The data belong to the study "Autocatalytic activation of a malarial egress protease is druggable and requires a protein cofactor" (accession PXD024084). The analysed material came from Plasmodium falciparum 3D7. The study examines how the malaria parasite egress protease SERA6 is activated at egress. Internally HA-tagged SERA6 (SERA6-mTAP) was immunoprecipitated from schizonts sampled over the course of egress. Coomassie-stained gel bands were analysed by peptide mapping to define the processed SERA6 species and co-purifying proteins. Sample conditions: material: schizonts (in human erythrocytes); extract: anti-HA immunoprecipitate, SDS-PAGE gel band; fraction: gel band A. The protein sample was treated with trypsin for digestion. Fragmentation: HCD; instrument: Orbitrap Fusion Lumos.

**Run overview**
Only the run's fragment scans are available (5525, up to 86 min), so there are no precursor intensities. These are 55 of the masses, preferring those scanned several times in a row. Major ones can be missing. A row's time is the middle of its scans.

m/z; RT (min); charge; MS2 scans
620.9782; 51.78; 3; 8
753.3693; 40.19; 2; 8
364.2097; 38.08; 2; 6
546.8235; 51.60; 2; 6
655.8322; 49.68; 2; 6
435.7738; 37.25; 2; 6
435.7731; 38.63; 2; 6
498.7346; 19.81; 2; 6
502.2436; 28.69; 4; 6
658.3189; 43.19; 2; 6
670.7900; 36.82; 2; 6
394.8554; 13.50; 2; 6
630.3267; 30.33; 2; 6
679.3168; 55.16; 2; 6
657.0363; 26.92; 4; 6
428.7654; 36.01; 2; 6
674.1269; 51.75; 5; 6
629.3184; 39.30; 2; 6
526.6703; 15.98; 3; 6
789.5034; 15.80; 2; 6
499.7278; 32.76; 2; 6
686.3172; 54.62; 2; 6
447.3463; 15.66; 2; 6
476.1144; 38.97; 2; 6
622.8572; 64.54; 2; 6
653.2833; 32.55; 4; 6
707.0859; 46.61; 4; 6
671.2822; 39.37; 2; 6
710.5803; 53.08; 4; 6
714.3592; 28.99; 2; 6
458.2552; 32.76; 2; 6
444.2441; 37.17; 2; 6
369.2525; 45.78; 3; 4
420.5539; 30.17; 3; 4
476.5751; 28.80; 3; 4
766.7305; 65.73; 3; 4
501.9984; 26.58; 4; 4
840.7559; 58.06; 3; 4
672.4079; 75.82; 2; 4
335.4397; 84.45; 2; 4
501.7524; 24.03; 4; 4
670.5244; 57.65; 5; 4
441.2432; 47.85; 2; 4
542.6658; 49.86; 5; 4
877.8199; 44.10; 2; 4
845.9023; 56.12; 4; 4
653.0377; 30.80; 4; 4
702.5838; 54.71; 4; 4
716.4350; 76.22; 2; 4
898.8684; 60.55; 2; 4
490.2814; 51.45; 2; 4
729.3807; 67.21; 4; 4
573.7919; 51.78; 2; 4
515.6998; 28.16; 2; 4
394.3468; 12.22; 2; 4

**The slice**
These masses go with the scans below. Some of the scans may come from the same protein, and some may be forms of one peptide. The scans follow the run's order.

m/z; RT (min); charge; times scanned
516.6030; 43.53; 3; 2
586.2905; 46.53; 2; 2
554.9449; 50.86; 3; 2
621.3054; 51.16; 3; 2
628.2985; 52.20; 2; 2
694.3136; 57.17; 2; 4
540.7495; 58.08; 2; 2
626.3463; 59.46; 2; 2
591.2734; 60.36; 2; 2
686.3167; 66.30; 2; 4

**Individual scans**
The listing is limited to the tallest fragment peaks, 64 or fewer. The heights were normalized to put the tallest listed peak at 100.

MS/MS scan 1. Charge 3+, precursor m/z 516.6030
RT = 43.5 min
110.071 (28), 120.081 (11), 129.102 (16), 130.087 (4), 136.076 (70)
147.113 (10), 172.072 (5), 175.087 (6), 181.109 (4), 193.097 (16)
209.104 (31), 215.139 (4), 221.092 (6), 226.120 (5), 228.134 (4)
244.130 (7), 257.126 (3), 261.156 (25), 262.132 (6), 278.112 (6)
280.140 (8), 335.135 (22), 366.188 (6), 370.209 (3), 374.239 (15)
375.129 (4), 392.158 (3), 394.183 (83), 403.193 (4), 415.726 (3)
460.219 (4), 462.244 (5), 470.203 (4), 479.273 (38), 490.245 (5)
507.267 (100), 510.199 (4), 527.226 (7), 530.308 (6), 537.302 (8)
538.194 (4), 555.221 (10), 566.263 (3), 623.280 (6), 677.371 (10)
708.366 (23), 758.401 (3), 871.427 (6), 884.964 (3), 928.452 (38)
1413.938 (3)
Peak assignments: 110.071 (H immonium), 129.102 (y1-18), 130.087 (y1-17), 136.076 (Y immonium), 147.113 (y1), 172.072 (int(GN)), 181.109 (a2), 193.097 (int(GY-28)), 209.104 (b2), 221.092 (int(GY)), 228.134 (int(NI)), 244.130 (y2-17), 257.126 (int(AAN)), 261.156 (y2), 262.132 (b3-18), 278.112 (int(NY)), 280.140 (b3), 335.135 (int(YGN)), 366.188 (a4), 370.209 (int(AANI)), 374.239 (y3), 392.158 (int(GYGN)), 394.183 (b4), 479.273 (a5), 490.245 (b5-17), 507.267 (b5), 537.302 (y4), 677.371 (b7), 708.366 (y6), 871.427 (y7), 928.452 (y8)
Putative peptide: HAANIIGYGNYINK (99%)
From: Serine-repeat antigen protein 6 (SERA6, Q9TY96)

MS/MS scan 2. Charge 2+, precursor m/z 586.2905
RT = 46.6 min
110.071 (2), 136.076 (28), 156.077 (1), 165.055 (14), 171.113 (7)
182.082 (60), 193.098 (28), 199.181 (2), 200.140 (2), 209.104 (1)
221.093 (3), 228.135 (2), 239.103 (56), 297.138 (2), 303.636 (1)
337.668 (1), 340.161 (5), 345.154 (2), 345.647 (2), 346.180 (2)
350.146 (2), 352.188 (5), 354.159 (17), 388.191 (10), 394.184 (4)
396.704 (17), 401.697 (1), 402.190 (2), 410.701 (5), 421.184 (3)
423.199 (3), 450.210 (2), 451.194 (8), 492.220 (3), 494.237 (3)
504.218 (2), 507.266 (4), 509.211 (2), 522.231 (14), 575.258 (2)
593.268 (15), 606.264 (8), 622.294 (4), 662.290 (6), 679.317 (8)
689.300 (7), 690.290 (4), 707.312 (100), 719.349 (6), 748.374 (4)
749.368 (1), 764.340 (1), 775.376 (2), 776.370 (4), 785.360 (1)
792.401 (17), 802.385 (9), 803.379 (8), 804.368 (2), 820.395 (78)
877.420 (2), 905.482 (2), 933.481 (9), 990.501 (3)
Peak assignments: 110.071 (H immonium), 136.076 (Y immonium), 171.113 (a2), 182.082 (y1), 200.140 (int(NI-28)), 209.104 (int(HA)), 221.093 (y2-18), 228.135 (int(NI)), 239.103 (y2), 297.138 (b6^2), 345.154 (b7-18^2), 345.647 (b7-17^2), 350.146 (int(PDH)), 352.188 (y3), 354.159 (b7^2), 394.184 (int(HAAN)), 401.697 (b8-18^2), 402.190 (b8-17^2), 410.701 (b8^2), 421.184 (int(PDHA)), 423.199 (a4), 451.194 (b4), 492.220 (int(PDHAA)), 494.237 (a5), 504.218 (b5-18), 522.231 (b5), 575.258 (b6-18), 593.268 (b6), 606.264 (int(PDHAAN)), 679.317 (a7), 689.300 (b7-18), 690.290 (b7-17), 707.312 (b7), 792.401 (a8), 802.385 (b8-18), 820.395 (b8), 905.482 (a9), 933.481 (b9), 990.501 (b10)
Putative peptide: TPDHAANIIGY (99%)
From: Serine-repeat antigen protein 6 (SERA6, Q9TY96)

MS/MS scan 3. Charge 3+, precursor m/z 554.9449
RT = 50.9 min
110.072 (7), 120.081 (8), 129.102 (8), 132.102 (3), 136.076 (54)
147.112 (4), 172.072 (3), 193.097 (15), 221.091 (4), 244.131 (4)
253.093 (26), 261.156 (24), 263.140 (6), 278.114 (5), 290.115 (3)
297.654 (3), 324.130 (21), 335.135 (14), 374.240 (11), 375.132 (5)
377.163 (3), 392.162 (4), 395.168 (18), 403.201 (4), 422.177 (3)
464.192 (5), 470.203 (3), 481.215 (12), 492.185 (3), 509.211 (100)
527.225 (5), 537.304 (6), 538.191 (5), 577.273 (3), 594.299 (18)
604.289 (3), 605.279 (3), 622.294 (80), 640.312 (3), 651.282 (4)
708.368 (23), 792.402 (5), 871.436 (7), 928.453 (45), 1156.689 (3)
Relative to scan 1, the neutral mass is about 115.03 Da heavier. Shared peaks include that scan's y1, y2, y3, y4, y6, y7 and y8. Shifted by that mass: scan 1's b2 to 324.130 (b3 here), b3 to 395.168 (b4 here), b4 to 509.211 (b5 here), b5 to 622.294 (b6 here), b7 to 792.402 (b8 here).
Peak assignments: 110.072 (H immonium), 129.102 (y1-18), 136.076 (Y immonium), 147.112 (y1), 172.072 (int(GN)), 193.097 (int(GY-28)), 221.091 (int(GY)), 244.131 (y2-17), 253.093 (b2), 261.156 (y2), 278.114 (int(NY)), 324.130 (b3), 335.135 (int(YGN)), 374.240 (y3), 395.168 (b4), 481.215 (a5), 492.185 (b5-17), 509.211 (b5), 537.304 (y4), 594.299 (a6), 604.289 (b6-18), 622.294 (b6), 708.368 (y6), 792.402 (b8), 871.436 (y7), 928.453 (y8)
Putative peptide: DHAANIIGYGNYINK (99%)
From: Serine-repeat antigen protein 6 (SERA6, Q9TY96)

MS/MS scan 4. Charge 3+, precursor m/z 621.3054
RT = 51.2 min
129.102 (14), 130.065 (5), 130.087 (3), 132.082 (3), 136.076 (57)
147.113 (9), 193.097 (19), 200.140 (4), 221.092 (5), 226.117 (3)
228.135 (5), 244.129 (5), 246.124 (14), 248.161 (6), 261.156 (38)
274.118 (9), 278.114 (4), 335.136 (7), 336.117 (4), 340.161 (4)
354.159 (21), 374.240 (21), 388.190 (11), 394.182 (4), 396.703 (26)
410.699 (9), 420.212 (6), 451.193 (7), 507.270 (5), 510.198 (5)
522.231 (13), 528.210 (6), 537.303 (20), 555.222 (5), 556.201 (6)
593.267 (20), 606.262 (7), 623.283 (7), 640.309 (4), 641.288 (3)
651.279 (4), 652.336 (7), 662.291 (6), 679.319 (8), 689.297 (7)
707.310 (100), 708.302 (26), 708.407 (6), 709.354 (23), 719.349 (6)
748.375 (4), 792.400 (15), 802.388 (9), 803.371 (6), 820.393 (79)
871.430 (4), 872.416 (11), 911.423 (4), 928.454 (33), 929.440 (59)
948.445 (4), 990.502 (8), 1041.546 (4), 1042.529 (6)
Relative to scan 3, the neutral mass is about 199.08 Da heavier. Shared peaks include scan 3's y1, y2, y3 and y4.
Peak assignments: 129.102 (y1-18), 130.087 (y1-17), 136.076 (Y immonium), 147.113 (y1), 193.097 (int(GY-28)), 200.140 (int(NI-28)), 221.092 (int(GY)), 228.135 (int(NI)), 244.129 (y2-17), 261.156 (y2), 278.114 (int(GYG)), 336.117 (int(YGN(+0.98))), 354.159 (b7^2), 374.240 (y3), 394.182 (int(HAAN)), 410.699 (b8^2), 451.193 (b4), 522.231 (b5), 537.303 (y4), 593.267 (b6), 606.262 (int(PDHAAN)), 652.336 (y5), 679.319 (a7), 689.297 (b7-18), 707.310 (b7), 709.354 (y6), 792.400 (a8), 802.388 (b8-18), 803.371 (b8-17), 820.393 (b8), 872.416 (y7), 929.440 (y8), 990.502 (b10), 1042.529 (y9)
Putative peptide: TPDHAANIIGYGN(+0.98)YINK (99%)
From: Serine-repeat antigen protein 6 (SERA6, Q9TY96)

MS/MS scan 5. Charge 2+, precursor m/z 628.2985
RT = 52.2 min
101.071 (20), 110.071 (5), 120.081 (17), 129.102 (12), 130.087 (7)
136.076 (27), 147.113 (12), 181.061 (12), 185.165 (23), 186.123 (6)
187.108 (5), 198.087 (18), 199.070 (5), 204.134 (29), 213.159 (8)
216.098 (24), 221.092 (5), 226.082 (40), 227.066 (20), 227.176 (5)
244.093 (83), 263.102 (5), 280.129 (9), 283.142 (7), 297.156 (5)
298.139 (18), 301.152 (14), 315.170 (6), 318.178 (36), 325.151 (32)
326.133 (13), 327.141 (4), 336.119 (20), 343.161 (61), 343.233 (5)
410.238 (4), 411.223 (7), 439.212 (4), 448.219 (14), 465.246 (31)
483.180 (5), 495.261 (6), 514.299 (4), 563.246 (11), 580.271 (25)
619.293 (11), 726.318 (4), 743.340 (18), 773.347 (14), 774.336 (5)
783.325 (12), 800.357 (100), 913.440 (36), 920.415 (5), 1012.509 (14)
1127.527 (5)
Peak assignments: 101.071 (a1), 120.081 (F immonium), 129.102 (y1-18), 130.087 (y1-17), 136.076 (Y immonium), 147.113 (y1), 185.165 (int(VI-28)), 186.123 (y2-18), 187.108 (y2-17), 204.134 (y2), 213.159 (int(VI)), 216.098 (a2), 221.092 (int(GY)), 226.082 (b2-18), 227.066 (b2-17), 244.093 (b2), 263.102 (int(DF)), 301.152 (y3-17), 315.170 (a3), 318.178 (y3), 325.151 (b3-18), 326.133 (b3-17), 336.119 (int(GYD)), 343.161 (b3), 448.219 (y4-17), 465.246 (y4), 495.261 (b5-18), 563.246 (y5-17), 580.271 (y5), 619.293 (parent-18^2), 743.340 (y6), 773.347 (b7-18), 774.336 (b7-17), 783.325 (y7-17), 800.357 (y7), 913.440 (y8), 920.415 (b8-18), 1012.509 (y9), 1127.527 (y10)
Putative peptide: QDVIGYDFNGK (99%)
From: Serine-repeat antigen protein 6 (SERA6, Q9TY96)

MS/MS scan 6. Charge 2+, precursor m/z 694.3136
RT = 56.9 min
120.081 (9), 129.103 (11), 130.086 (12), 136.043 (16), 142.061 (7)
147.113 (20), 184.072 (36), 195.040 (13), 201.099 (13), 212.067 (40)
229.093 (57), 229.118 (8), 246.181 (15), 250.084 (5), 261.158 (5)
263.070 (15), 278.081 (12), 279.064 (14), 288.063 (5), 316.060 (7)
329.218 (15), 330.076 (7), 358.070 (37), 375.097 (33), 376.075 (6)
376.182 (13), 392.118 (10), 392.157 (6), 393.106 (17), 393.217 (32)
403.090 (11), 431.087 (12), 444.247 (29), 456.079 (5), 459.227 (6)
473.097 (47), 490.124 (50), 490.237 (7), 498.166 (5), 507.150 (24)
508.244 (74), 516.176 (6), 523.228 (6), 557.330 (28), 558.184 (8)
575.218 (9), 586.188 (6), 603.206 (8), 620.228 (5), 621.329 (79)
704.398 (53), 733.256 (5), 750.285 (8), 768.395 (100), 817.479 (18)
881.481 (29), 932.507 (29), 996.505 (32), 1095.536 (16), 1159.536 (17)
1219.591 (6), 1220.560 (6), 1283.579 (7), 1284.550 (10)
Peak assignments: 120.081 (F immonium), 129.103 (y1-18), 130.086 (y1-17), 147.113 (y1), 201.099 (a2), 212.067 (b2-17), 229.093 (b2), 229.118 (int(DL)), 246.181 (y2), 250.084 (int(NM(+31.99)-28)), 261.158 (int(LF)), 263.070 (int(DM(+15.99))), 278.081 (int(NM(+31.99))), 279.064 (int(M(+31.99)D)), 329.218 (y3-64), 375.097 (b3-17), 393.106 (int(NM(+31.99)D)), 393.217 (y3), 444.247 (y4-64), 490.124 (b4-17), 490.237 (y4-18), 507.150 (b4), 508.244 (y4), 557.330 (y5-64), 603.206 (b5-17), 620.228 (b5), 621.329 (y5), 704.398 (y6-64), 768.395 (y6), 817.479 (y7-64), 881.481 (y7), 932.507 (y8-64), 996.505 (y8), 1095.536 (y9-64), 1159.536 (y9)
Putative peptide: NNM(+31.99)DLFIDM(+15.99)VK (90%)
From: Serine-repeat antigen protein 6 (SERA6, Q9TY96)

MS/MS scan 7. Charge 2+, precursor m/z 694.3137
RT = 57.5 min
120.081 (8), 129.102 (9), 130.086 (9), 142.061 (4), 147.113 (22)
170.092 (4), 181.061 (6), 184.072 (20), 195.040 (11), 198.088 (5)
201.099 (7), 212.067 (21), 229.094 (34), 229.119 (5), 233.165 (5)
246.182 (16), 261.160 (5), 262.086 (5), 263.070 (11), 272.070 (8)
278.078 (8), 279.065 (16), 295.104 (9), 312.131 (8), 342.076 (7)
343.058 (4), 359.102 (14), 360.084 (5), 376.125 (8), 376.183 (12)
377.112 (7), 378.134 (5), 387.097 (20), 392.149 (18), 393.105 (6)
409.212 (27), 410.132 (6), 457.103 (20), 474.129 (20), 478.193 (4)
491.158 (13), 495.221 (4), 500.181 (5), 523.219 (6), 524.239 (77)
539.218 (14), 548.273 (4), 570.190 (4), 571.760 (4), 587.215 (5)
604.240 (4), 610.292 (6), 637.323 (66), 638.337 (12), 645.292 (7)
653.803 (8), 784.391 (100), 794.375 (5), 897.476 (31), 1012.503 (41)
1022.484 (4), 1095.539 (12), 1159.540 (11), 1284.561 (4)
The same precursor as scan 6. A modification may sit on another residue here, which would move the fragments between the two sites. Recurring here: scan 6's b2, y1, y2 and y9.
Peak assignments: 120.081 (F immonium), 129.102 (y1-18), 130.086 (y1-17), 147.113 (y1), 201.099 (a2), 212.067 (b2-17), 229.094 (b2), 229.119 (int(DL)), 233.165 (int(LF-28)), 246.182 (y2), 261.160 (int(LF)), 262.086 (int(NM(+15.99))), 263.070 (int(M(+15.99)D)), 279.065 (int(DM(+31.99))), 312.131 (b3-64), 359.102 (b3-17), 376.125 (b3), 377.112 (int(NM(+15.99)D)), 378.134 (int(DM(+31.99)V)), 392.149 (int(IDM(+31.99))), 409.212 (y3), 474.129 (b4-17), 491.158 (b4), 523.219 (int(M(+15.99)DLF)), 524.239 (y4), 539.218 (int(FIDM(+31.99))), 571.760 (y9-17^2), 587.215 (b5-17), 604.240 (b5), 637.323 (y5), 784.391 (y6), 897.476 (y7), 1012.503 (y8), 1095.539 (y9-64), 1159.540 (y9)
Putative peptide: NNM(+15.99)DLFIDM(+31.99)VK (90%)
From: Serine-repeat antigen protein 6 (SERA6, Q9TY96)

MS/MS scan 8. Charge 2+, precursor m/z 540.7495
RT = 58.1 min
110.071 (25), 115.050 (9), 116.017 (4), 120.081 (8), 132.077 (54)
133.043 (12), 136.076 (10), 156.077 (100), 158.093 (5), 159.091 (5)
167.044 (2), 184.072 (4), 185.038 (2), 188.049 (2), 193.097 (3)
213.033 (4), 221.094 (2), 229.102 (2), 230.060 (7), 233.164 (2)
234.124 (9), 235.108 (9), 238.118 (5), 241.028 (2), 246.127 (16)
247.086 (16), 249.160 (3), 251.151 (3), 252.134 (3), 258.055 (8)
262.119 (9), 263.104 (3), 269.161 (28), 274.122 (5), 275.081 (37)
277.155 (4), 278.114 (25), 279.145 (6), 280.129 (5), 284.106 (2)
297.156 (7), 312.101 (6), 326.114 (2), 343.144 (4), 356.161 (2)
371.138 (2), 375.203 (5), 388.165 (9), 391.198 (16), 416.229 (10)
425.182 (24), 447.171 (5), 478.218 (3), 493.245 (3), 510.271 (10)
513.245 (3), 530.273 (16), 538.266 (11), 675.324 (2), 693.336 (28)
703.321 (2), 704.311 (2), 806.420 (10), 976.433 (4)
Peak assignments: 110.071 (H immonium), 120.081 (F immonium), 133.043 (C(cam) immonium), 136.076 (Y immonium), 156.077 (y1), 234.124 (int(NF-28)), 246.127 (int(C(+57.02)L-28)), 247.086 (a2), 249.160 (int(LY-28)), 251.151 (y2-18), 258.055 (b2-17), 262.119 (int(NF)), 269.161 (y2), 274.122 (int(C(+57.02)L)), 275.081 (b2), 277.155 (int(LY)), 278.114 (int(YN)), 371.138 (b3-17), 375.203 (int(NFI)), 388.165 (b3), 391.198 (int(LYN)), 416.229 (y3), 425.182 (int(YNF)), 513.245 (y4-17), 530.273 (y4), 538.266 (int(LYNF)), 693.336 (y5), 806.420 (y6)
Putative peptide: NC(+57.02)LYNFIH (99%)
From: Serine-repeat antigen protein 6 (SERA6, Q9TY96)

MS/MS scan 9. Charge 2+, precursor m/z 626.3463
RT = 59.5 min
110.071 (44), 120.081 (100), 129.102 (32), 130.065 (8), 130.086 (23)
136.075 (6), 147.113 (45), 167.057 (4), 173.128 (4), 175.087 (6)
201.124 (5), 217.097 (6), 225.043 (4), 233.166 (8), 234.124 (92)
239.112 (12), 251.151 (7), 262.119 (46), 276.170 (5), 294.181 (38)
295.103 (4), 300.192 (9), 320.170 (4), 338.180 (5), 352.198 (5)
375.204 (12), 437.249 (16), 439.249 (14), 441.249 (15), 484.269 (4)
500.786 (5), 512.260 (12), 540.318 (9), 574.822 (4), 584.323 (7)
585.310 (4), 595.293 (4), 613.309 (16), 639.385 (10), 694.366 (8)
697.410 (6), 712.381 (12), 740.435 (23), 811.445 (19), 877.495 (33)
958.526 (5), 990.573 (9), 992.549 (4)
Peak assignments: 110.071 (H immonium), 120.081 (F immonium), 129.102 (y1-18), 130.086 (y1-17), 147.113 (y1), 173.128 (int(TV-28)), 201.124 (int(TV)), 234.124 (a2), 239.112 (int(HT)), 251.151 (int(IH)), 262.119 (b2), 276.170 (y2-18), 294.181 (y2), 300.192 (int(TVV)), 320.170 (int(HTV-18)), 338.180 (int(HTV)), 352.198 (int(IHT)), 375.204 (b3), 437.249 (int(HTVV)), 439.249 (y7^2), 441.249 (y3), 484.269 (a4), 512.260 (b4), 540.318 (y4), 585.310 (a5), 595.293 (b5-18), 613.309 (b5), 639.385 (y5), 694.366 (b6-18), 712.381 (b6), 740.435 (y6), 811.445 (b7), 877.495 (y7), 990.573 (y8)
Putative peptide: NFIHTVVFFK (99%)
From: Serine-repeat antigen protein 6 (SERA6, Q9TY96)

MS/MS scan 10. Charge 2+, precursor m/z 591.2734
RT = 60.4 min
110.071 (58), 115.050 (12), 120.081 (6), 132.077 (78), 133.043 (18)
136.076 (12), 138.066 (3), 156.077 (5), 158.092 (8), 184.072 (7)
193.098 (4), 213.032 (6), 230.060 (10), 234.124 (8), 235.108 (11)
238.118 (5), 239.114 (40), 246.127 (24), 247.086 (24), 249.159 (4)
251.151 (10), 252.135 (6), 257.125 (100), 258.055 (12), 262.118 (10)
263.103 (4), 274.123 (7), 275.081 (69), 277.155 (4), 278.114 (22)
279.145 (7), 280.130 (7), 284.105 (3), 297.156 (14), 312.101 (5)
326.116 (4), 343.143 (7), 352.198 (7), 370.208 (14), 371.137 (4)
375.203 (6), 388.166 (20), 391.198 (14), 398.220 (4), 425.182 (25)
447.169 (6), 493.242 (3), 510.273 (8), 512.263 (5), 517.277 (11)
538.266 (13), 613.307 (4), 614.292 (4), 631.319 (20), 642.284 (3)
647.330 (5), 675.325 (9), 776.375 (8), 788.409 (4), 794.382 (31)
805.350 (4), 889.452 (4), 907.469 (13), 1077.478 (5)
Against scan 8, this peptide measures about 101.05 Da heavier. Recurring here: that scan's b2 and b3. Shifted by that mass: that scan's y1 to 257.125 (y2 here), y2 to 370.208 (y3 here), y3 to 517.277 (y4 here), y4 to 631.319 (y5 here), y5 to 794.382 (y6 here).
Peak assignments: 110.071 (H immonium), 120.081 (F immonium), 133.043 (C(cam) immonium), 136.076 (Y immonium), 234.124 (int(NF-28)), 239.114 (y2-18), 246.127 (int(C(+57.02)L-28)), 247.086 (a2), 249.159 (int(LY-28)), 251.151 (int(IH)), 257.125 (y2), 258.055 (b2-17), 262.118 (int(NF)), 274.123 (int(C(+57.02)L)), 275.081 (b2), 277.155 (int(LY)), 278.114 (int(YN)), 352.198 (y3-18), 370.208 (y3), 371.137 (b3-17), 375.203 (int(NFI)), 388.166 (b3), 391.198 (int(LYN)), 398.220 (int(FIH)), 425.182 (int(YNF)), 512.263 (int(NFIH)), 517.277 (y4), 538.266 (int(LYNF)), 613.307 (y5-18), 614.292 (y5-17), 631.319 (y5), 776.375 (y6-18), 794.382 (y6), 889.452 (y7-18), 907.469 (y7)
Putative peptide: NC(+57.02)LYNFIHT (99%)
From: Serine-repeat antigen protein 6 (SERA6, Q9TY96)

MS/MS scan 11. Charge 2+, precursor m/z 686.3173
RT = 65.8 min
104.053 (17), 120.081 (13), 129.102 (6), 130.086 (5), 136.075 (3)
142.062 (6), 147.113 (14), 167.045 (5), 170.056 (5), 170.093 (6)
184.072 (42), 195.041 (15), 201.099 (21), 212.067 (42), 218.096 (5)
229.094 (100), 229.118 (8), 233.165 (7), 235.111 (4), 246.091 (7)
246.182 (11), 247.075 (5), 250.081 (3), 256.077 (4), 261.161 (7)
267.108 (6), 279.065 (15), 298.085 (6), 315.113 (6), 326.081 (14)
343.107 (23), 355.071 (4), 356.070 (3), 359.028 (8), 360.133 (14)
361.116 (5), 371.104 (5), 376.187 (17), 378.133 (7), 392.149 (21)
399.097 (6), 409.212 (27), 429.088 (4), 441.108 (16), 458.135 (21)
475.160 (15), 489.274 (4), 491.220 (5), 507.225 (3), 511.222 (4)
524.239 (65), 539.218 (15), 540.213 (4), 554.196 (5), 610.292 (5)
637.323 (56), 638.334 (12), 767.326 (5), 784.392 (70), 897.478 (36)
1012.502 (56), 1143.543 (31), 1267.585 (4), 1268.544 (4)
Against scan 6, this peptide measures about 15.99 Da lighter. Recurring here: scan 6's b2, y1 and y2. Shifted by that mass: that scan's y9 to 1143.543.
Peak assignments: 104.053 (M immonium), 120.081 (F immonium), 129.102 (y1-18), 130.086 (y1-17), 147.113 (y1), 201.099 (a2), 212.067 (b2-17), 218.096 (int(NM-28)), 229.094 (b2), 229.118 (int(DL)), 233.165 (int(LF-28)), 246.091 (int(NM)), 246.182 (y2), 247.075 (int(MD)), 261.161 (int(LF)), 279.065 (int(DM(+31.99))), 343.107 (b3-17), 360.133 (b3), 361.116 (int(NMD)), 376.187 (int(DLF)), 378.133 (int(DM(+31.99)V)), 392.149 (int(IDM(+31.99))), 409.212 (y3), 458.135 (b4-17), 475.160 (b4), 489.274 (int(DLFI)), 491.220 (int(IDM(+31.99)V)), 507.225 (int(MDLF)), 524.239 (y4), 539.218 (int(FIDM(+31.99))), 637.323 (y5), 784.392 (y6), 897.478 (y7), 1012.502 (y8), 1143.543 (y9)
Putative peptide: NNMDLFIDM(+31.99)VK (90%)
From: Serine-repeat antigen protein 6 (SERA6, Q9TY96)

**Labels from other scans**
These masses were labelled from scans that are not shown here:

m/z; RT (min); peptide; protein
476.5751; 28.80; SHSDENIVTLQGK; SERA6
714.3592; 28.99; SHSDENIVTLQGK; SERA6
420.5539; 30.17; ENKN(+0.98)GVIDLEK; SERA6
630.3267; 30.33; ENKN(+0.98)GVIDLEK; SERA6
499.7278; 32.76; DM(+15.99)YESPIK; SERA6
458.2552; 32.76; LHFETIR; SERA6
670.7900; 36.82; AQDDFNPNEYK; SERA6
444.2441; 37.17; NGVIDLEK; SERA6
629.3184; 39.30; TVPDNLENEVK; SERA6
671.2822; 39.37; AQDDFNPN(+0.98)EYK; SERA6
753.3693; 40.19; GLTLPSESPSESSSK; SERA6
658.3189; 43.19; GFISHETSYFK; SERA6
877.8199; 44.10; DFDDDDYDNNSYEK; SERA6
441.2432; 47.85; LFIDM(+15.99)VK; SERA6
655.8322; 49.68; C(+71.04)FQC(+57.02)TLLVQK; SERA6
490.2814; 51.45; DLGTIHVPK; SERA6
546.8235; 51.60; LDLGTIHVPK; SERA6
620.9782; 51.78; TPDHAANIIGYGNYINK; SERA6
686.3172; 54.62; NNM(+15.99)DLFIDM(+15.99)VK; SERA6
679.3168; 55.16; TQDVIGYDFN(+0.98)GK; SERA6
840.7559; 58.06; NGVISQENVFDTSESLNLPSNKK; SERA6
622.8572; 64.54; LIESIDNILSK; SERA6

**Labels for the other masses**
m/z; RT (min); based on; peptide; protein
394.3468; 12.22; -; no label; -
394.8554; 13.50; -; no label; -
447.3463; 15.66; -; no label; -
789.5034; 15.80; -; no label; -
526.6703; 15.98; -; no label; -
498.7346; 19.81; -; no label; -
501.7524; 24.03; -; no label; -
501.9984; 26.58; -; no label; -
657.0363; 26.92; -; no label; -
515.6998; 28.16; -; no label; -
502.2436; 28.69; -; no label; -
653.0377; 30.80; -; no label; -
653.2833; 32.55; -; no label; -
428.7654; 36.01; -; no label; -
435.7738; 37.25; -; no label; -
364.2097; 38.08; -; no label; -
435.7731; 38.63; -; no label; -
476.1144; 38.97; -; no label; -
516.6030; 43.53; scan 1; HAANIIGYGNYINK; SERA6
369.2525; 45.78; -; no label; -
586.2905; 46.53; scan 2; TPDHAANIIGY; SERA6
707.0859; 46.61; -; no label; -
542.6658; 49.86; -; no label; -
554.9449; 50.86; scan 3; DHAANIIGYGNYINK; SERA6
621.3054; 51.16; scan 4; TPDHAANIIGYGN(+0.98)YINK; SERA6
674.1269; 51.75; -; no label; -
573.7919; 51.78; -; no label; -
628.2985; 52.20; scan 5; QDVIGYDFNGK; SERA6
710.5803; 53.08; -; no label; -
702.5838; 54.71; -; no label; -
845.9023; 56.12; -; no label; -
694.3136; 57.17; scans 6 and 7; NNM(+31.99)DLFIDM(+15.99)VK; SERA6
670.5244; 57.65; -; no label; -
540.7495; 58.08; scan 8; NC(+57.02)LYNFIH; SERA6
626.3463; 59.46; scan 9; NFIHTVVFFK; SERA6
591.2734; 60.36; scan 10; NC(+57.02)LYNFIHT; SERA6
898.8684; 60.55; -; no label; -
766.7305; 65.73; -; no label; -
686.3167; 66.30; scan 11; NNMDLFIDM(+31.99)VK; SERA6
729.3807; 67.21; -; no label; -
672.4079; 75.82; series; likely an ethoxylated polymer, in a series 44.026 Da apart in neutral mass; -
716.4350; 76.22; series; likely an ethoxylated polymer, in a series 44.026 Da apart in neutral mass; -
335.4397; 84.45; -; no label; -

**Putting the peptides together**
- Scans 1, 2, 3, 4, 5, 6, 7, 8, 9, 10 and 11: 9 peptides of Serine-repeat antigen protein 6 (SERA6, Q9TY96). These scans cover residues 761-771, 787-797, 807-823 and 856-869 of its 1031 residues.